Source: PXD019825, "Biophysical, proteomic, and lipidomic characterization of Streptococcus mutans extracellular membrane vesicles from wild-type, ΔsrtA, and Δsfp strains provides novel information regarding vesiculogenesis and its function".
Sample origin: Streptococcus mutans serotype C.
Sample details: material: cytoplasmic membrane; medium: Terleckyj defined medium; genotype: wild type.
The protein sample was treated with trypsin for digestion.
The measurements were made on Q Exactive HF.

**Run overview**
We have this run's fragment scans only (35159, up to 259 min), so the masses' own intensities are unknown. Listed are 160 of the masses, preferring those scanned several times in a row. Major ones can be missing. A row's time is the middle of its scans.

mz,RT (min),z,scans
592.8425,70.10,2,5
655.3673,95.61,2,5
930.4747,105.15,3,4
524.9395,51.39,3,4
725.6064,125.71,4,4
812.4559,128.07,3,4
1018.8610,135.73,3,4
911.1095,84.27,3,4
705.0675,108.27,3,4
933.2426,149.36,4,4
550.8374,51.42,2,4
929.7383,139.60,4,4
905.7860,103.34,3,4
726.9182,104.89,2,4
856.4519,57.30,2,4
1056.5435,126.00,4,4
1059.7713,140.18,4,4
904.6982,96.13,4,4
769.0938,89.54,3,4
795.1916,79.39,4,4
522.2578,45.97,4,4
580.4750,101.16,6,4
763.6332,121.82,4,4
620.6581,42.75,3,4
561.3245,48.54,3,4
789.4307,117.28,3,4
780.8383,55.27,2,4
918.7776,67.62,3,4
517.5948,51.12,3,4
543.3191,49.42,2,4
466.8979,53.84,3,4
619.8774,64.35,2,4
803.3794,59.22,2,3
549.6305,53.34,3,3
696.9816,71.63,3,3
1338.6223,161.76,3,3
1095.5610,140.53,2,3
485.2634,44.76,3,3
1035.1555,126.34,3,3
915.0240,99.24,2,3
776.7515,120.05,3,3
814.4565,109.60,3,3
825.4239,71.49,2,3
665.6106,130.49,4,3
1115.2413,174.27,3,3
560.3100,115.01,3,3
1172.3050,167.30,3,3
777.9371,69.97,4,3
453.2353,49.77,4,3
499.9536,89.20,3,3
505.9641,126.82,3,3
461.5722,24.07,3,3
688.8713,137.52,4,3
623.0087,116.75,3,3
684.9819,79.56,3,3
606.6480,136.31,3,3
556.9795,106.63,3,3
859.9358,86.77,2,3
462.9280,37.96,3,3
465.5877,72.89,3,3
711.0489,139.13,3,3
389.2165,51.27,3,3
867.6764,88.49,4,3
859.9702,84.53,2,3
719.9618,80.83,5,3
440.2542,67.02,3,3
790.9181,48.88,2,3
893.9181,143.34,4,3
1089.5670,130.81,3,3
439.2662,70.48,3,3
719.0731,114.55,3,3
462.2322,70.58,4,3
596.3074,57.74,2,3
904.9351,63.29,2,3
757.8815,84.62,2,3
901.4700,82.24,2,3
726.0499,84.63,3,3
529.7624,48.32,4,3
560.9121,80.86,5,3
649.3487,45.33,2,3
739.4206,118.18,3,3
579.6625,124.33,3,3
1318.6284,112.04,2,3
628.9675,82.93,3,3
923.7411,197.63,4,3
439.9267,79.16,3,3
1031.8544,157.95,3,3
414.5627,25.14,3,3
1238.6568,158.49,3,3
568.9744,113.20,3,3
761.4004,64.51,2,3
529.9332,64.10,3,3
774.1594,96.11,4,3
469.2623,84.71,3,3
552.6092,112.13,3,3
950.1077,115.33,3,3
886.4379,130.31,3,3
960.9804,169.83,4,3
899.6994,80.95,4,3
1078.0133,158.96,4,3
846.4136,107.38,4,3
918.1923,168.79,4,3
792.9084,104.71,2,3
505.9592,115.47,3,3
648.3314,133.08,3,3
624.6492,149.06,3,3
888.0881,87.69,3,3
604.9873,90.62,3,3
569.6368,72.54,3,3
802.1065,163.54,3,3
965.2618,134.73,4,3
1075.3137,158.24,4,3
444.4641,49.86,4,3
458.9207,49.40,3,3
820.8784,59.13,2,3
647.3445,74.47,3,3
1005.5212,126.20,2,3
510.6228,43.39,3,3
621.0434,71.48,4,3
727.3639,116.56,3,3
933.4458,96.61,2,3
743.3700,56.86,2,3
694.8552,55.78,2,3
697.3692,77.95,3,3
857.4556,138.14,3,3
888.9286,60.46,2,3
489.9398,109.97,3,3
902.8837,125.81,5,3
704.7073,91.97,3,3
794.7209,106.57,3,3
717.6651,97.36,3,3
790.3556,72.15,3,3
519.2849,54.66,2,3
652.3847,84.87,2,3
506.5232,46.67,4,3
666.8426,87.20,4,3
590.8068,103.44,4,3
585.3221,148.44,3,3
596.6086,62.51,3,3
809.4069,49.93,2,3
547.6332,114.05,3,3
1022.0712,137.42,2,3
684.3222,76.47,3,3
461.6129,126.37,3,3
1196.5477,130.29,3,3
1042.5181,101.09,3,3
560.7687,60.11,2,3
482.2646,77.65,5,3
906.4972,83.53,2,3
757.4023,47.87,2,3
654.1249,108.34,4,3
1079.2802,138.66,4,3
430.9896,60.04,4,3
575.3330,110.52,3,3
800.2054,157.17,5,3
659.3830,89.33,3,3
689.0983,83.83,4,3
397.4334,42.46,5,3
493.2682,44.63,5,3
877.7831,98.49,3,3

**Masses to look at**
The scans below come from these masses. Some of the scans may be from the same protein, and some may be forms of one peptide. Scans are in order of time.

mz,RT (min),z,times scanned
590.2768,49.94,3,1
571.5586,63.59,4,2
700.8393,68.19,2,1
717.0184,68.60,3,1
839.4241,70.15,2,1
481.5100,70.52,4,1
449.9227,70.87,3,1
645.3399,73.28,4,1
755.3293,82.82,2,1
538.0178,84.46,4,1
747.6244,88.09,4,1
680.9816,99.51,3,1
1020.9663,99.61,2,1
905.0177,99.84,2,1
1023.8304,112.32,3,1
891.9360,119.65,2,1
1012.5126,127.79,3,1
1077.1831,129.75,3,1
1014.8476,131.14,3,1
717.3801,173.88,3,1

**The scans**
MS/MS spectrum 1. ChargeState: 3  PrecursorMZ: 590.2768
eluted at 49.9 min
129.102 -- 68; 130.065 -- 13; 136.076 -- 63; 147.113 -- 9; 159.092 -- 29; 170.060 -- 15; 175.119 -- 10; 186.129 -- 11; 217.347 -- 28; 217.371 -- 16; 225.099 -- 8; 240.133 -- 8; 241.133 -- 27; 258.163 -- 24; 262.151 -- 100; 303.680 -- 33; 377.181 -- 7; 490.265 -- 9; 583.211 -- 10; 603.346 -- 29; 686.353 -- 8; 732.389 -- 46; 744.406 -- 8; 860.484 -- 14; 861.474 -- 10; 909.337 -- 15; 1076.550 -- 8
What it could be:
* HSQDDYYKELIDSR, 0.99
Peak annotations: 175.12 [y1] | 262.15 [y2] | 377.18 [y3] | 490.27 [y4] | 603.35 [y5] | 732.39 [y6] | 860.48 [y7] | 225.10 [b2] | 583.21 [b5] | 909.34 [b7] | 136.08 [imm(Y)]

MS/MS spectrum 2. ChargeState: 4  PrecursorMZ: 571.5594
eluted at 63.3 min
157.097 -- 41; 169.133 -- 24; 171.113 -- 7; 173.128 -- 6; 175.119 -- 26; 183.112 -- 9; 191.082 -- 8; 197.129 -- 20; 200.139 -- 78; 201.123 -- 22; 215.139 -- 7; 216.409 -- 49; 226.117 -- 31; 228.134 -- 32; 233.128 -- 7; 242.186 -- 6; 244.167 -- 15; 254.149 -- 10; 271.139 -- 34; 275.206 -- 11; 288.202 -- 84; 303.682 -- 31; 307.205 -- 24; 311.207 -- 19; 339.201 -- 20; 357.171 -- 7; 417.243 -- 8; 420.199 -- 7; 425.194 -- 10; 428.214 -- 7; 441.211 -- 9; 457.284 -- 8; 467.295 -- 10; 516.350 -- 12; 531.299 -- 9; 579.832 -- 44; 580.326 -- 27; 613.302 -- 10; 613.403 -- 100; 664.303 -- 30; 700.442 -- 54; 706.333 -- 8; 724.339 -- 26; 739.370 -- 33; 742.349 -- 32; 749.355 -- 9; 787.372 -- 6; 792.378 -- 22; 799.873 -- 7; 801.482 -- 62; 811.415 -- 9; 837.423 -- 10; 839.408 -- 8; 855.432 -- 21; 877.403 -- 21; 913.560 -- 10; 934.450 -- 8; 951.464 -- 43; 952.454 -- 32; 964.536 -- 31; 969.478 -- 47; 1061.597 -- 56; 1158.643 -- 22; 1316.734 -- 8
What it could be:
* GVNIEAVHFASPPYTSPGALKK, 0.99
Peak annotations: 275.21 [y2] | 516.35 [y5] | 613.40 [y6] | 307.21 [y6^2+] | 700.44 [y7] | 801.48 [y8] | 964.54 [y9] | 1061.60 [y10] | 531.30 [y10^2+] | 1158.64 [y11] | 579.83 [y11^2+] | 1316.73 [y13] | 157.10 [b2] | 271.14 [b3] | 226.12 [int(PGA)] | 339.20 [int(PGAL)] | 428.21 [int(NIEA)] | 467.30 [int(PGALK)]

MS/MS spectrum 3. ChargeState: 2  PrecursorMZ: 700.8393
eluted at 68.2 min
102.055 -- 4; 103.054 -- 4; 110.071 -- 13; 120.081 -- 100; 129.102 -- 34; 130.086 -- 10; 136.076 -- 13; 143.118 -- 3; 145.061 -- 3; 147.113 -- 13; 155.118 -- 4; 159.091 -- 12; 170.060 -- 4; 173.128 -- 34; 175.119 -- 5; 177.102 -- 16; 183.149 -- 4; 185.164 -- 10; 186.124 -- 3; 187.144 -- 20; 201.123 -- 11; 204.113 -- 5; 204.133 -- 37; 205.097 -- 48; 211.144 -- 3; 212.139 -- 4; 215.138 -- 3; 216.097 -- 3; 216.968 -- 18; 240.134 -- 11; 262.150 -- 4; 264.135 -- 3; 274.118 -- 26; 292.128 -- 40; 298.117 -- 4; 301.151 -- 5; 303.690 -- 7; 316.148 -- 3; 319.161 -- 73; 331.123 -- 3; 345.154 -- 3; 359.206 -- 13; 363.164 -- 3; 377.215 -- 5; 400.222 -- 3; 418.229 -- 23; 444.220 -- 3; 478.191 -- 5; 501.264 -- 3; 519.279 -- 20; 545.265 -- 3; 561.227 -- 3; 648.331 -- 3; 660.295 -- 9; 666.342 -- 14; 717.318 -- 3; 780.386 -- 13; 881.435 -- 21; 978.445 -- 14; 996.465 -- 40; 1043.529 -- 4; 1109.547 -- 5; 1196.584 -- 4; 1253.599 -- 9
What it could be:
* FGSIDTNFTVN[+0.9840]GK, 0.99
Peak annotations: 147.11 [y1] | 204.13 [y2] | 319.16 [y3] | 418.23 [y4] | 519.28 [y5] | 666.34 [y6] | 780.39 [y7] | 881.44 [y8] | 996.47 [y9] | 1109.55 [y10] | 1196.58 [y11] | 1253.60 [y12] | 205.10 [b2] | 292.13 [b3] | 129.10 [y1-H2O] | 130.09 [y1-NH3] | 186.12 [y2-H2O] | 301.15 [y3-H2O] | 400.22 [y4-H2O] | 501.26 [y5-H2O] | 648.33 [y6-H2O] | 978.45 [y9-H2O] | 274.12 [b3-H2O] | 717.32 [b7-H2O] | 177.10 [a2] | 264.14 [a3] | 145.06 [int(GS)] | 173.13 [int(SI-CO)] | 201.12 [int(SI)] | 216.10 [int(TN)] | 316.15 [int(SID)] | 331.12 [int(DTN)] | 345.15 [int(TNF-H2O)] | 363.16 [int(TNF)] | 478.19 [int(DTNF)] | 120.08 [imm(F)]

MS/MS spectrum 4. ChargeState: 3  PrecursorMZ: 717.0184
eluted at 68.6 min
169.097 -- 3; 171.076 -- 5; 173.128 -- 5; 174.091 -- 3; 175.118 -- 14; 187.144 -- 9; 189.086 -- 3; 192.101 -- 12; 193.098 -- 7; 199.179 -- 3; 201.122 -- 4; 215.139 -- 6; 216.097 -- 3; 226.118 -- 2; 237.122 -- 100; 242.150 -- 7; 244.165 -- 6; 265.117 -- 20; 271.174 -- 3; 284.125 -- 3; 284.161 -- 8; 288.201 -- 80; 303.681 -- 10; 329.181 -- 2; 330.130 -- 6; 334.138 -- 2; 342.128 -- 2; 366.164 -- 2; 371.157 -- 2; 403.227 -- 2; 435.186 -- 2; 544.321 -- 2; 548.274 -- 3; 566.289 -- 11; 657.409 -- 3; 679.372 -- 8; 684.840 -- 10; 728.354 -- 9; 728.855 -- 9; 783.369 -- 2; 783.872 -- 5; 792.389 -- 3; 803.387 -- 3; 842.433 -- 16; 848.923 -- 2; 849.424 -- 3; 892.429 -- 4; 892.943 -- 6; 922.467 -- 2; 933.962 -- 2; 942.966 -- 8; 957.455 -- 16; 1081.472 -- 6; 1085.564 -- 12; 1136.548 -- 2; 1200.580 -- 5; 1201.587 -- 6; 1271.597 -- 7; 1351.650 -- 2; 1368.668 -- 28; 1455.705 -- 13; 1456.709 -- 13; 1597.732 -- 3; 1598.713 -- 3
What it could be:
* TYTSLQSPADKDYLYDIR, 0.99
Peak annotations: 175.12 [y1] | 288.20 [y2] | 403.23 [y3] | 679.37 [y5] | 842.43 [y6] | 957.46 [y7] | 1085.56 [y8] | 1200.58 [y9] | 1368.67 [y11] | 684.84 [y11^2+] | 1455.71 [y12] | 728.35 [y12^2+] | 848.92 [y14^2+] | 942.97 [y16^2+] | 265.12 [b2] | 366.16 [b3] | 271.17 [y2-NH3] | 1351.65 [y11-NH3] | 933.96 [y16-H2O^2+] | 435.19 [b4-H2O] | 548.27 [b5-H2O] | 783.37 [b14-H2O^2+] | 783.87 [b14-NH3^2+] | 237.12 [a2] | 169.10 [int(PA)] | 171.08 [int(TS-H2O)] | 173.13 [int(SL-CO)] | 189.09 [int(TS)] | 201.12 [int(SL)] | 216.10 [int(QS)] | 242.15 [int(LQ)] | 284.13 [int(PAD)] | 329.18 [int(SLQ)] | 371.16 [int(SPAD)] | 728.86 [y12^2+ isotope] | 849.42 [y14^2+ isotope] | 1201.59 [y9 isotope] | 1456.71 [y12 isotope]

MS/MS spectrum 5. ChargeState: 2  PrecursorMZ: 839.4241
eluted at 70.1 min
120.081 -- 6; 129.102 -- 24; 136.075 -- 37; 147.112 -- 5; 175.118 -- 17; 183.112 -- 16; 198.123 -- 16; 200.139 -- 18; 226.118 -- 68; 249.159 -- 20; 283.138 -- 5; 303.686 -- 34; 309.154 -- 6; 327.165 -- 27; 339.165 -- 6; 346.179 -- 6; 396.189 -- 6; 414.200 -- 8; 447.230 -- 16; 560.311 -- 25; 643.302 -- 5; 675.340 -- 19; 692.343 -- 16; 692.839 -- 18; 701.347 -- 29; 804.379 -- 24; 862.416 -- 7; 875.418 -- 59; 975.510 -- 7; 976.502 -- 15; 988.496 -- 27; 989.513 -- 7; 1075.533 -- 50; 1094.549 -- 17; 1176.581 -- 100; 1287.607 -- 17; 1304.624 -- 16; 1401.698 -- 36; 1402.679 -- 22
What it could be:
* LYPQTSLAEDITGNR, 0.99
Peak annotations: 175.12 [y1] | 346.18 [y3] | 447.23 [y4] | 560.31 [y5] | 675.34 [y6] | 804.38 [y7] | 875.42 [y8] | 988.50 [y9] | 1075.53 [y10] | 1176.58 [y11] | 1304.62 [y12] | 1401.70 [y13] | 701.35 [y13^2+] | 1287.61 [y12-NH3] | 692.34 [y13-H2O^2+] | 692.84 [y13-NH3^2+] | 249.16 [a2] | 198.12 [int(PQ-CO)] | 226.12 [int(PQ)] | 309.15 [int(PQT-H2O)] | 327.17 [int(PQT)] | 136.08 [imm(Y)]

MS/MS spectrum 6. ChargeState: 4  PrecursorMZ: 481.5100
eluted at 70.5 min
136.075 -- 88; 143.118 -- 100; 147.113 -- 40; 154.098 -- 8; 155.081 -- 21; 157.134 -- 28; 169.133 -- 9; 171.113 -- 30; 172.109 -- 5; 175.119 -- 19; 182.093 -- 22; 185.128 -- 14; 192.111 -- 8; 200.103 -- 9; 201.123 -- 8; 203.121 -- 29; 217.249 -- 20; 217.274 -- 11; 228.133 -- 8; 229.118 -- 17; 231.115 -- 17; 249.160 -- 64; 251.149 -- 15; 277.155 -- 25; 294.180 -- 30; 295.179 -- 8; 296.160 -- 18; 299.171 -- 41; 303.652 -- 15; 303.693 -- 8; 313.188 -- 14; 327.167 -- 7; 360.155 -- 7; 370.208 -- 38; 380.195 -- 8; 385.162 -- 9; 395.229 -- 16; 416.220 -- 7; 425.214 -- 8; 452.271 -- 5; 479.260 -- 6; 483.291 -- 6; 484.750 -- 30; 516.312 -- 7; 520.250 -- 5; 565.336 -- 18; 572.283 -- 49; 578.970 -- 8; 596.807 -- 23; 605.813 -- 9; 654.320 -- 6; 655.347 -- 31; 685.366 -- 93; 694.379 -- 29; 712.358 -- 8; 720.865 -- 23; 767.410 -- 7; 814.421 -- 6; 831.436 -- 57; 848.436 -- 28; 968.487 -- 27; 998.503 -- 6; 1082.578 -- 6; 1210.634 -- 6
What it could be:
* AVQAIMVELHHEGLTFK, 0.99
Peak annotations: 147.11 [y1] | 294.18 [y2] | 395.23 [y3] | 565.34 [y5] | 694.38 [y6] | 831.44 [y7] | 416.22 [y7^2+] | 968.49 [y8] | 484.75 [y8^2+] | 1210.63 [y10] | 605.81 [y10^2+] | 655.35 [y11^2+] | 720.87 [y12^2+] | 171.11 [b2] | 299.17 [b3] | 370.21 [b4] | 483.29 [b5] | 277.16 [y2-NH3] | 596.81 [y10-H2O^2+] | 712.36 [y12-NH3^2+] | 143.12 [a2] | 157.13 [int(AI-CO)] | 172.11 [int(QA-CO)] | 185.13 [int(AI)] | 200.10 [int(QA)] | 201.12 [int(VE-CO)] | 203.12 [int(MV-CO)] | 228.13 [int(VQ)] | 229.12 [int(VE)] | 231.12 [int(MV)] | 251.15 [int(LH)] | 313.19 [int(QAI)] | 360.16 [int(MVE)] | 380.20 [int(ELH)] | 479.26 [int(VELH)]

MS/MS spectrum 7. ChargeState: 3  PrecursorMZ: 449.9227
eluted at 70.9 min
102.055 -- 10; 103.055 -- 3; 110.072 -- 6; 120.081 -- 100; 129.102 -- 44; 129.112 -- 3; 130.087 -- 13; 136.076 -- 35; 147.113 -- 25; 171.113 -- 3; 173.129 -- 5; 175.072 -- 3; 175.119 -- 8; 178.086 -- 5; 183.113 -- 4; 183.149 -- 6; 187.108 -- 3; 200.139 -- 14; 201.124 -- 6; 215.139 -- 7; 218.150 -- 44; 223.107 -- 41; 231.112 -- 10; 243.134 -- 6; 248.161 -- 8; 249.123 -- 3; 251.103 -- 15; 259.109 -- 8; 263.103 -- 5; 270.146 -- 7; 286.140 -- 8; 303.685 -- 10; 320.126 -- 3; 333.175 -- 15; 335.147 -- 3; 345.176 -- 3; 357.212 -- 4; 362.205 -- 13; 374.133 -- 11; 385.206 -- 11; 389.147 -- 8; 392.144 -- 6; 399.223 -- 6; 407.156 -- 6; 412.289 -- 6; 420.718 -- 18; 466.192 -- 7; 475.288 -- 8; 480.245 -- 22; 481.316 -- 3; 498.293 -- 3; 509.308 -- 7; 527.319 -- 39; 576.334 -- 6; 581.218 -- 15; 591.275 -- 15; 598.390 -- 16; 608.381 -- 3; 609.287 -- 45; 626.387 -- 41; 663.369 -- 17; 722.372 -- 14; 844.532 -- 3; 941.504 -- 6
What it could be:
* KLGLDVIEFDAK, 0.99
Peak annotations: 147.11 [y1] | 218.15 [y2] | 333.18 [y3] | 480.25 [y4] | 609.29 [y5] | 722.37 [y6] | 412.29 [b4] | 527.32 [b5] | 626.39 [b6] | 129.10 [y1-H2O] | 130.09 [y1-NH3] | 200.14 [y2-H2O] | 201.12 [y2-NH3] | 591.28 [y5-H2O] | 509.31 [b5-H2O] | 608.38 [b6-H2O] | 598.39 [a6] | 171.11 [int(LG)] | 215.14 [int(IE-CO)] | 243.13 [int(IE)] | 263.10 [int(FD)] | 286.14 [int(GLD)] | 374.13 [int(EFD-H2O)] | 385.21 [int(GLDV)] | 392.14 [int(EFD)] | 399.22 [int(LGLD)] | 102.06 [imm(E)] | 120.08 [imm(F)]
Apparently also in the isolation window: SYSSIFSTLNTK, 3+, precursor 449.90. Ions: 248.16 [y2] | 251.10 [b2] | 362.21 [y3] | 475.29 [y4] | 576.33 [y5] | 663.37 [y6]

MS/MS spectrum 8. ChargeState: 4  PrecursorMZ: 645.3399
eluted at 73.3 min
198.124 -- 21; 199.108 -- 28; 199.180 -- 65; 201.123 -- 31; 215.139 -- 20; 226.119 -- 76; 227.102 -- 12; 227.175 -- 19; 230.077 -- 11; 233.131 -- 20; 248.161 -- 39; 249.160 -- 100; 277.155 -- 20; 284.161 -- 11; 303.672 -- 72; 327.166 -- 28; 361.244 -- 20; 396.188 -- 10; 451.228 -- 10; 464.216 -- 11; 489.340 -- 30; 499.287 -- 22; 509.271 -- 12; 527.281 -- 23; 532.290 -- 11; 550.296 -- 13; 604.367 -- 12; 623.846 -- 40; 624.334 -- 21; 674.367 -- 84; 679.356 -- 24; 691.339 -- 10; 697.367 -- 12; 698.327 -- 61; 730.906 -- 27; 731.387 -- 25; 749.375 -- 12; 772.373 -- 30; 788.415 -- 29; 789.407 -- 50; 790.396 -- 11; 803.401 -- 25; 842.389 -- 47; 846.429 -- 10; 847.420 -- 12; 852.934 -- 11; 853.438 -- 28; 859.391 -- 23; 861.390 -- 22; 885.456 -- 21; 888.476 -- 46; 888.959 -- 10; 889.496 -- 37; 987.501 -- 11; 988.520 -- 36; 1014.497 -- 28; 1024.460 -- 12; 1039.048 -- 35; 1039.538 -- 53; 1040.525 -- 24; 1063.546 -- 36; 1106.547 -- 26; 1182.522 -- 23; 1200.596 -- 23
What it could be:
* LYPQTSLAEDITGNRDSIDKLTK, 0.99
Peak annotations: 248.16 [y2] | 361.24 [y3] | 489.34 [y4] | 604.37 [y5] | 623.85 [y11^2+] | 674.37 [y12^2+] | 730.91 [y13^2+] | 788.42 [y14^2+] | 852.93 [y15^2+] | 888.48 [y16^2+] | 988.52 [y18^2+] | 1039.05 [y19^2+] | 277.16 [b2] | 249.16 [a2] | 327.17 [int(PQT)] | 527.28 [int(PQTSL)]

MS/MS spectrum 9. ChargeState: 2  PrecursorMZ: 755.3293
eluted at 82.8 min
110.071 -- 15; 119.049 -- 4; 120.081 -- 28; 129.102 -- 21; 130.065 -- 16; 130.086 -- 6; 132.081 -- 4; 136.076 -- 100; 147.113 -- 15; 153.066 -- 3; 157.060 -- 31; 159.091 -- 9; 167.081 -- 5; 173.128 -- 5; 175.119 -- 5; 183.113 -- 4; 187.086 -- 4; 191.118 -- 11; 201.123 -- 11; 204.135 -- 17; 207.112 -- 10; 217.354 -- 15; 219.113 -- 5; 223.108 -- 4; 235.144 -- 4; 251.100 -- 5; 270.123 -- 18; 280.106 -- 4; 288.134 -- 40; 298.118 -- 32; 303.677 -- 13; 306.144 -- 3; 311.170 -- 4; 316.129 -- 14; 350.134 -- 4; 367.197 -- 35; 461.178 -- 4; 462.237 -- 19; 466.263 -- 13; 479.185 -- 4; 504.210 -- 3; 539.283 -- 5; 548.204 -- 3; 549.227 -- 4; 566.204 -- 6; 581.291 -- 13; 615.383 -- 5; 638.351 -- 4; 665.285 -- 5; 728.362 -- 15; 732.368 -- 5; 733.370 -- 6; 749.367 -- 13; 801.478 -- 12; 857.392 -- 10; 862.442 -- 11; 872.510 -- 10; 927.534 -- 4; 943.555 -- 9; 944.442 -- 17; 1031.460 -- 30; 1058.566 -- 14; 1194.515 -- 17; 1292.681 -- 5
What it could be:
* EWYSSEFDVYGK, 0.99
Peak annotations: 147.11 [y1] | 204.14 [y2] | 367.20 [y3] | 466.26 [y4] | 581.29 [y5] | 728.36 [y6] | 857.39 [y7] | 944.44 [y8] | 1031.46 [y9] | 1194.52 [y10] | 316.13 [b2] | 479.19 [b3] | 129.10 [y1-H2O] | 130.09 [y1-NH3] | 298.12 [b2-H2O] | 461.18 [b3-H2O] | 548.20 [b4-H2O] | 288.13 [a2] | 223.11 [int(YS-CO)] | 251.10 [int(YS)] | 120.08 [imm(F)] | 136.08 [imm(Y)] | 159.09 [imm(W)]

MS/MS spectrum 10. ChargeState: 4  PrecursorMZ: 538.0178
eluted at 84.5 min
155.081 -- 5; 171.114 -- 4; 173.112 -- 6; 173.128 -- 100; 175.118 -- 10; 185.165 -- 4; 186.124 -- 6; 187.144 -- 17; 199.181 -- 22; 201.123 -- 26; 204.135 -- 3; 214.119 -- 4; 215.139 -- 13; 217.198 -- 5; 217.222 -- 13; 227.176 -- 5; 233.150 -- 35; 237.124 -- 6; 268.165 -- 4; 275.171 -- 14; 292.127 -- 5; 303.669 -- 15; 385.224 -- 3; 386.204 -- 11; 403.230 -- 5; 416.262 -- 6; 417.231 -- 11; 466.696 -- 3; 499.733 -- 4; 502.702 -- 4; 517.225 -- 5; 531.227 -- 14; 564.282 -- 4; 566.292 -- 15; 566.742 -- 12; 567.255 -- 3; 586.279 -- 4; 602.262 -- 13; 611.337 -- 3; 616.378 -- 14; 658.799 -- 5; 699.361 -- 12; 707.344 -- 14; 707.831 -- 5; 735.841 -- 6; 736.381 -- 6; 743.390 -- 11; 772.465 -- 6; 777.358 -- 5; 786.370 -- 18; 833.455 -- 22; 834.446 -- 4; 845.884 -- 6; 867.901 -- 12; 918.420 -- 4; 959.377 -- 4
What it could be:
* TYTSLQSPADKDYLYDIR, 0.60
* another sequence or form, 0.40
Peak annotations: 175.12 [y1] | 403.23 [y3] | 566.29 [b5] | 735.84 [b13^2+] | 385.22 [y3-H2O] | 386.20 [y3-NH3] | 237.12 [a2]

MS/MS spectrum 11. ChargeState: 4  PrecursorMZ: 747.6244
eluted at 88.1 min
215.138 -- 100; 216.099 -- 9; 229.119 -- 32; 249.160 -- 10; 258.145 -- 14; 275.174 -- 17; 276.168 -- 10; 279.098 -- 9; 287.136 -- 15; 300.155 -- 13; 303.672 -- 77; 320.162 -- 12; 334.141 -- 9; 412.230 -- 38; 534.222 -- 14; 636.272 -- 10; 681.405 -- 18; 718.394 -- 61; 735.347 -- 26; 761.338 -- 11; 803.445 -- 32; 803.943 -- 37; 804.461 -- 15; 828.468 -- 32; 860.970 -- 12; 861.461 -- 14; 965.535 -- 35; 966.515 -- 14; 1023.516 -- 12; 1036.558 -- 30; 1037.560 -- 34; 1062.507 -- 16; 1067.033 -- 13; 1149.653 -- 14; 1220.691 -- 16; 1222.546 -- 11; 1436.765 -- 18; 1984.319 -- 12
What it could be: unassigned

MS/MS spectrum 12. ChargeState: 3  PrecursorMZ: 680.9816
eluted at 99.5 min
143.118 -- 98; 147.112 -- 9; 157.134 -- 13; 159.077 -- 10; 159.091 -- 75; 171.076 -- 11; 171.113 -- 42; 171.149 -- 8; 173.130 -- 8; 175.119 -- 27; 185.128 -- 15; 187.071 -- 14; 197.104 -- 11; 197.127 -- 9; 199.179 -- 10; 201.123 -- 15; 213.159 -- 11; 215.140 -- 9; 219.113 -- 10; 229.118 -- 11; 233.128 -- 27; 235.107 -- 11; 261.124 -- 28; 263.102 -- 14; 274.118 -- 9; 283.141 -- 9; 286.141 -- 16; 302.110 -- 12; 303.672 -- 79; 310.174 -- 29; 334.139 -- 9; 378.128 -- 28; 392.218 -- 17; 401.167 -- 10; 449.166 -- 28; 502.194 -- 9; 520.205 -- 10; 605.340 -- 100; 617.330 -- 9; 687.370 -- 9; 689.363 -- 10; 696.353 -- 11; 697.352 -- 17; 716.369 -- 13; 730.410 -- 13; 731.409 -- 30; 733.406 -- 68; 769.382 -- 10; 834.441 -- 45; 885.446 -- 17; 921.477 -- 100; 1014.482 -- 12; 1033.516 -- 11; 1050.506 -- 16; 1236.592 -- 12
What it could be:
* AVDDFAADWESTQGRPYI, 0.99
Peak annotations: 392.22 [y3] | 605.34 [y5] | 733.41 [y6] | 834.44 [y7] | 921.48 [y8] | 1050.51 [y9] | 1236.59 [y10] | 171.11 [b2] | 286.14 [b3] | 401.17 [b4] | 716.37 [y6-NH3] | 143.12 [a2] | 159.08 [int(AD-CO)] | 187.07 [int(AD)] | 219.11 [int(FA)] | 233.13 [int(PY-CO)] | 235.11 [int(DF-CO)] | 261.12 [int(PY)] | 263.10 [int(DF)] | 334.14 [int(DFA)] | 378.13 [int(DDF)] | 449.17 [int(DDFA)] | 502.19 [int(ADWE)] | 159.09 [imm(W)]

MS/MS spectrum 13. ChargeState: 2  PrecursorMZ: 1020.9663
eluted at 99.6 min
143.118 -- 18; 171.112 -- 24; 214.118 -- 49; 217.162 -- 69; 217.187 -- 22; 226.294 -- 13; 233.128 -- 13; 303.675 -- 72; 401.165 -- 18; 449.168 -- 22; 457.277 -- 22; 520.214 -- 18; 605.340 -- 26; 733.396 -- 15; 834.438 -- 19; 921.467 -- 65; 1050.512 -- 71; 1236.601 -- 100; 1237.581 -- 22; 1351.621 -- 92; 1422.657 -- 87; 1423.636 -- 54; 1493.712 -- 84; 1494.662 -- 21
The same neutral mass as scan 12, at another charge and at about the same time. Recurring here: scan 12's b2, b4, y5, y6, y7, y8, y9 and y10.
What it could be:
* AVDDFAADWESTQGRPYI, 0.99
Peak annotations: 605.34 [y5] | 733.40 [y6] | 834.44 [y7] | 921.47 [y8] | 1050.51 [y9] | 1236.60 [y10] | 1351.62 [y11] | 1422.66 [y12] | 1493.71 [y13] | 171.11 [b2] | 401.17 [b4] | 143.12 [a2] | 449.17 [int(DDFA)]

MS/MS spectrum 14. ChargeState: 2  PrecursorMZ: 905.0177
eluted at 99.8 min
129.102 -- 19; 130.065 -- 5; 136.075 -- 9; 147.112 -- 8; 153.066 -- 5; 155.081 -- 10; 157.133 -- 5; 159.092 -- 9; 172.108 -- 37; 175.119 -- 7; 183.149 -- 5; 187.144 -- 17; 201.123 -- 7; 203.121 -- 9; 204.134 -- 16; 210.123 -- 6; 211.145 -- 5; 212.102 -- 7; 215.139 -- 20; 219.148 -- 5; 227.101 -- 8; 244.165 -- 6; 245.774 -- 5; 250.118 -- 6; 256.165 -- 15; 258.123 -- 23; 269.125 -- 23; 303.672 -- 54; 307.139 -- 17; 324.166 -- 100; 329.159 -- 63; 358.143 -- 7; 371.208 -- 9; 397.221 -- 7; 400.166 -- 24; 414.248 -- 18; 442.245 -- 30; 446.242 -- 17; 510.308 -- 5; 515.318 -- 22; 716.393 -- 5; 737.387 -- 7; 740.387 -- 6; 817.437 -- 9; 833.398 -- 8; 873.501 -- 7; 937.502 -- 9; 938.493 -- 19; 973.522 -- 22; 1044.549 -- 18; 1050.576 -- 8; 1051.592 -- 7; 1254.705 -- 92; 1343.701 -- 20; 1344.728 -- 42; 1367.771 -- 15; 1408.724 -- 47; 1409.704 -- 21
What it could be:
* WAAILPLAGVTSNPSIAK, 0.99
Peak annotations: 147.11 [y1] | 515.32 [y5] | 716.39 [y7] | 817.44 [y8] | 973.52 [y10] | 1044.55 [y11] | 1254.71 [y13] | 1367.77 [y14] | 258.12 [b2] | 329.16 [b3] | 442.25 [b4] | 129.10 [y1-H2O] | 201.12 [y2-NH3] | 414.25 [a4] | 256.17 [int(AAI)] | 159.09 [imm(W)]
Apparently also in the isolation window: GGPGMPEMLSLSSM[+15.9949]IVGK, 2+, precursor 903.94. Ions: 204.13 [y2] | 212.10 [b3] | 269.13 [b4] | 400.17 [b5] | 737.39 [y7] | 937.50 [y9] | 1050.58 [y10]

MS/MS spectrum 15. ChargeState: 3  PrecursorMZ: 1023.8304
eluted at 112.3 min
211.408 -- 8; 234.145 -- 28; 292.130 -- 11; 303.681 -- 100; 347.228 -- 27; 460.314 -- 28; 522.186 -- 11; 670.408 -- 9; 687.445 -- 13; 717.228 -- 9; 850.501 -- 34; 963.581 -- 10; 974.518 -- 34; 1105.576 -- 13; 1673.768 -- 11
What it could be:
* KIITQEFNMYQDDSDDYLYQVILSK, 0.90
Peak annotations: 234.15 [y2] | 347.23 [y3] | 460.31 [y4] | 687.45 [y6] | 850.50 [y7] | 963.58 [y8] | 1673.77 [y14] | 974.52 [b8] | 1105.58 [b9] | 670.41 [y6-NH3] | 292.13 [int(YQ)] | 522.19 [int(YQDD)]

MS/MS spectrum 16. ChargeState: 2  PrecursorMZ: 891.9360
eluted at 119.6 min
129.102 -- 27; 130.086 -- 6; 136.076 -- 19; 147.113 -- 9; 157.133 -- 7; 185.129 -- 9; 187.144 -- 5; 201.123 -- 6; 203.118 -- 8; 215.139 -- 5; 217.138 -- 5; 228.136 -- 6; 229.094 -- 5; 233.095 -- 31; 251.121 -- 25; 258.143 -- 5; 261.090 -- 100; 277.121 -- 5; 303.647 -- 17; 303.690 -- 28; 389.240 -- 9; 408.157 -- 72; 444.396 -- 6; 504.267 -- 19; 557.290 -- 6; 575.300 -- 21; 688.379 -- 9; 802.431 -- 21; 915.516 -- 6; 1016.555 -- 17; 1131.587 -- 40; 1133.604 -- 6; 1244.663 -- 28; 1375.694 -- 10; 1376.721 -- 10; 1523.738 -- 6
What it could be:
* MEFMLDTLNLADIEK, 0.99
Peak annotations: 147.11 [y1] | 389.24 [y3] | 504.27 [y4] | 575.30 [y5] | 688.38 [y6] | 802.43 [y7] | 915.52 [y8] | 1016.56 [y9] | 1131.59 [y10] | 1244.66 [y11] | 1375.69 [y12] | 261.09 [b2] | 408.16 [b3] | 129.10 [y1-H2O] | 130.09 [y1-NH3] | 258.14 [y2-H2O] | 557.29 [y5-H2O] | 233.10 [a2] | 157.13 [int(LA-CO)] | 185.13 [int(LA)] | 187.14 [int(TL-CO)] | 215.14 [int(TL)] | 228.14 [int(LN)]

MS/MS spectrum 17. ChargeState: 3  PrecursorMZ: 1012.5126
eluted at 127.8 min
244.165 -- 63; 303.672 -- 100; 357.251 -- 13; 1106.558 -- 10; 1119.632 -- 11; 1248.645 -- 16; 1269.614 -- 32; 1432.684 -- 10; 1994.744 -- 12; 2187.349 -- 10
What it could be:
* KFPTINEEFYYNQLENGMTVFLIPK, 0.90
Peak annotations: 244.17 [y2] | 357.25 [y3] | 1119.63 [y10] | 1248.65 [y11] | 1106.56 [b9] | 1269.61 [b10] | 1432.68 [b11]

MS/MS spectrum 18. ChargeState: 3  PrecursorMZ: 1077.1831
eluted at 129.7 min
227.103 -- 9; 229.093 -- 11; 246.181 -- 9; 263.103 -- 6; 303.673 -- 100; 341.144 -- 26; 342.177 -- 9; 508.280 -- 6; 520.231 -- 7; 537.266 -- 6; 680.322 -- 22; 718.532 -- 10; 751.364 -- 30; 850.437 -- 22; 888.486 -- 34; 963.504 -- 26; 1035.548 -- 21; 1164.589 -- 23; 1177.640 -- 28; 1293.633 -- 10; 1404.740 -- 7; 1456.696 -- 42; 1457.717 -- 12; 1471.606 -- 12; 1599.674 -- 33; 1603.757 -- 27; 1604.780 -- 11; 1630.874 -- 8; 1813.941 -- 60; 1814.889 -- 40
What it could be:
* NNLEENFHYFYQPENLTLLVAGDFDVK, 0.90
Peak annotations: 246.18 [y2] | 508.28 [y4] | 680.32 [y6] | 751.36 [y7] | 850.44 [y8] | 963.50 [y9] | 1177.64 [y11] | 1630.87 [y15] | 229.09 [b2] | 342.18 [b3] | 1471.61 [b11] | 1599.67 [b12] | 341.14 [int(PEN)]

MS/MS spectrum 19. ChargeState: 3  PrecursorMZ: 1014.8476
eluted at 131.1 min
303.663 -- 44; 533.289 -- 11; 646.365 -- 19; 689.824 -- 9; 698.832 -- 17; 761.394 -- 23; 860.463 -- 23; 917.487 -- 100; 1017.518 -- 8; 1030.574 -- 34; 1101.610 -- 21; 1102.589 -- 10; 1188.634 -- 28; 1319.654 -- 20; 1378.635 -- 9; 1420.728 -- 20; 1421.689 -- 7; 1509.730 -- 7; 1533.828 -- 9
What it could be:
* TSSVNKGETLYDTILTMSALGVDIC[+57.0215]VVR, 0.90
Peak annotations: 533.29 [y4] | 646.37 [y5] | 761.39 [y6] | 860.46 [y7] | 917.49 [y8] | 1030.57 [y9] | 1101.61 [y10] | 1188.63 [y11] | 1420.73 [y13] | 1533.83 [y14] | 1017.52 [b10] | 698.83 [b13^2+] | 1509.73 [b14] | 1378.64 [b13-H2O] | 689.82 [b13-H2O^2+]

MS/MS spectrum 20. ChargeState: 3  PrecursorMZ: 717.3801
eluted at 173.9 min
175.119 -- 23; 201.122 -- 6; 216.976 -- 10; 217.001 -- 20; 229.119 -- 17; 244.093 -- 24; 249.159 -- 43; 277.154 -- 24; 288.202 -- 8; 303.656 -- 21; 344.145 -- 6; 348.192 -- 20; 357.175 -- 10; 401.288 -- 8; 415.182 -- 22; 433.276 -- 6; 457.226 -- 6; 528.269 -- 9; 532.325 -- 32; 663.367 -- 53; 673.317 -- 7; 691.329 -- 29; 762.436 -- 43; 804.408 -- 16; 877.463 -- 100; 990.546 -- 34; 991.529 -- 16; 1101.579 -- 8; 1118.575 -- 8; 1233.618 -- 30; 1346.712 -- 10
What it could be:
* YIAIDDIIDQIDVMMLLR, 0.99
Peak annotations: 175.12 [y1] | 288.20 [y2] | 401.29 [y3] | 532.33 [y4] | 663.37 [y5] | 762.44 [y6] | 877.46 [y7] | 990.55 [y8] | 1233.62 [y10] | 1346.71 [y11] | 277.15 [b2] | 348.19 [b3] | 691.33 [b6] | 804.41 [b7] | 1101.58 [y9-NH3] | 673.32 [b6-H2O] | 249.16 [a2] | 201.12 [int(ID-CO)] | 229.12 [int(ID)] | 244.09 [int(DQ)] | 344.15 [int(IDD)] | 357.18 [int(IDQ)] | 415.18 [int(AIDD)] | 457.23 [int(IDDI)]

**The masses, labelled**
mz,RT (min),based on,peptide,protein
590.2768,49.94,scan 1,HSQDDYYKELIDSR,pyrB
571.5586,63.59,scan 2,GVNIEAVHFASPPYTSPGALKK,thiI
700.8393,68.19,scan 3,FGSIDTNFTVN[+0.9840]GK,Peptidase (Q8DRR6)
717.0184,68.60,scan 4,TYTSLQSPADKDYLYDIR,gatD
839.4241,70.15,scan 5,LYPQTSLAEDITGNR,Peptidase (Q8DRR6)
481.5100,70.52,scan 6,AVQAIMVELHHEGLTFK,thiI
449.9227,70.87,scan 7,KLGLDVIEFDAK,pyrB
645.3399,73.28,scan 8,LYPQTSLAEDITGNRDSIDKLTK,Peptidase (Q8DRR6)
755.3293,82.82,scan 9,EWYSSEFDVYGK,pyrB
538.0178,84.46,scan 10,TYTSLQSPADKDYLYDIR (uncertain),"gatD, if the peptide is right"
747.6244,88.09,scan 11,unknown,-
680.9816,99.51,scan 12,AVDDFAADWESTQGRPYI,Fructose-6-phosphate aldolase (A0AAX1JZT7)
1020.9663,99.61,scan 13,AVDDFAADWESTQGRPYI,Fructose-6-phosphate aldolase (A0AAX1JZT7)
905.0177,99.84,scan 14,WAAILPLAGVTSNPSIAK,Fructose-6-phosphate aldolase (A0AAX1JZT7)
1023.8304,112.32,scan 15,KIITQEFNMYQDDSDDYLYQVILSK,Peptidase (Q8DRR6)
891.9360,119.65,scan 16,MEFMLDTLNLADIEK,Fructose-6-phosphate aldolase (A0AAX1JZT7)
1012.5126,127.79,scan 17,KFPTINEEFYYNQLENGMTVFLIPK,Peptidase (Q8DRR6)
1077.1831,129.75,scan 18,NNLEENFHYFYQPENLTLLVAGDFDVK,Peptidase (Q8DRR6)
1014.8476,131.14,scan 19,TSSVNKGETLYDTILTMSALGVDIC[+57.0215]VVR,pyrB
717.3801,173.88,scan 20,YIAIDDIIDQIDVMMLLR,a variant or close relative of pyrB

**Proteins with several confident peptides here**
- Scans 1, 7, 9, 19 and 20: 5 peptides of Aspartate carbamoyltransferase catalytic subunit (pyrB, Q8DUP5) or of its close relatives.
- Scans 2 and 6: 2 peptides of Probable tRNA sulfurtransferase (thiI, Q8DUR1). These scans cover residues 91-107 and 201-222 of its 405 residues.
- Scans 3, 5, 8, 15, 17 and 18: 6 peptides of Peptidase (SMU_2153c, Q8DRR6). These scans cover residues 10-34, 48-60 and 141-215 of its 430 residues.
- Scans 12, 13, 14 and 16: 3 peptides of Fructose-6-phosphate aldolase (IGS65_005455, A0AAX1JZT7). These scans cover residues 1-33 and 205-222 of its 222 residues.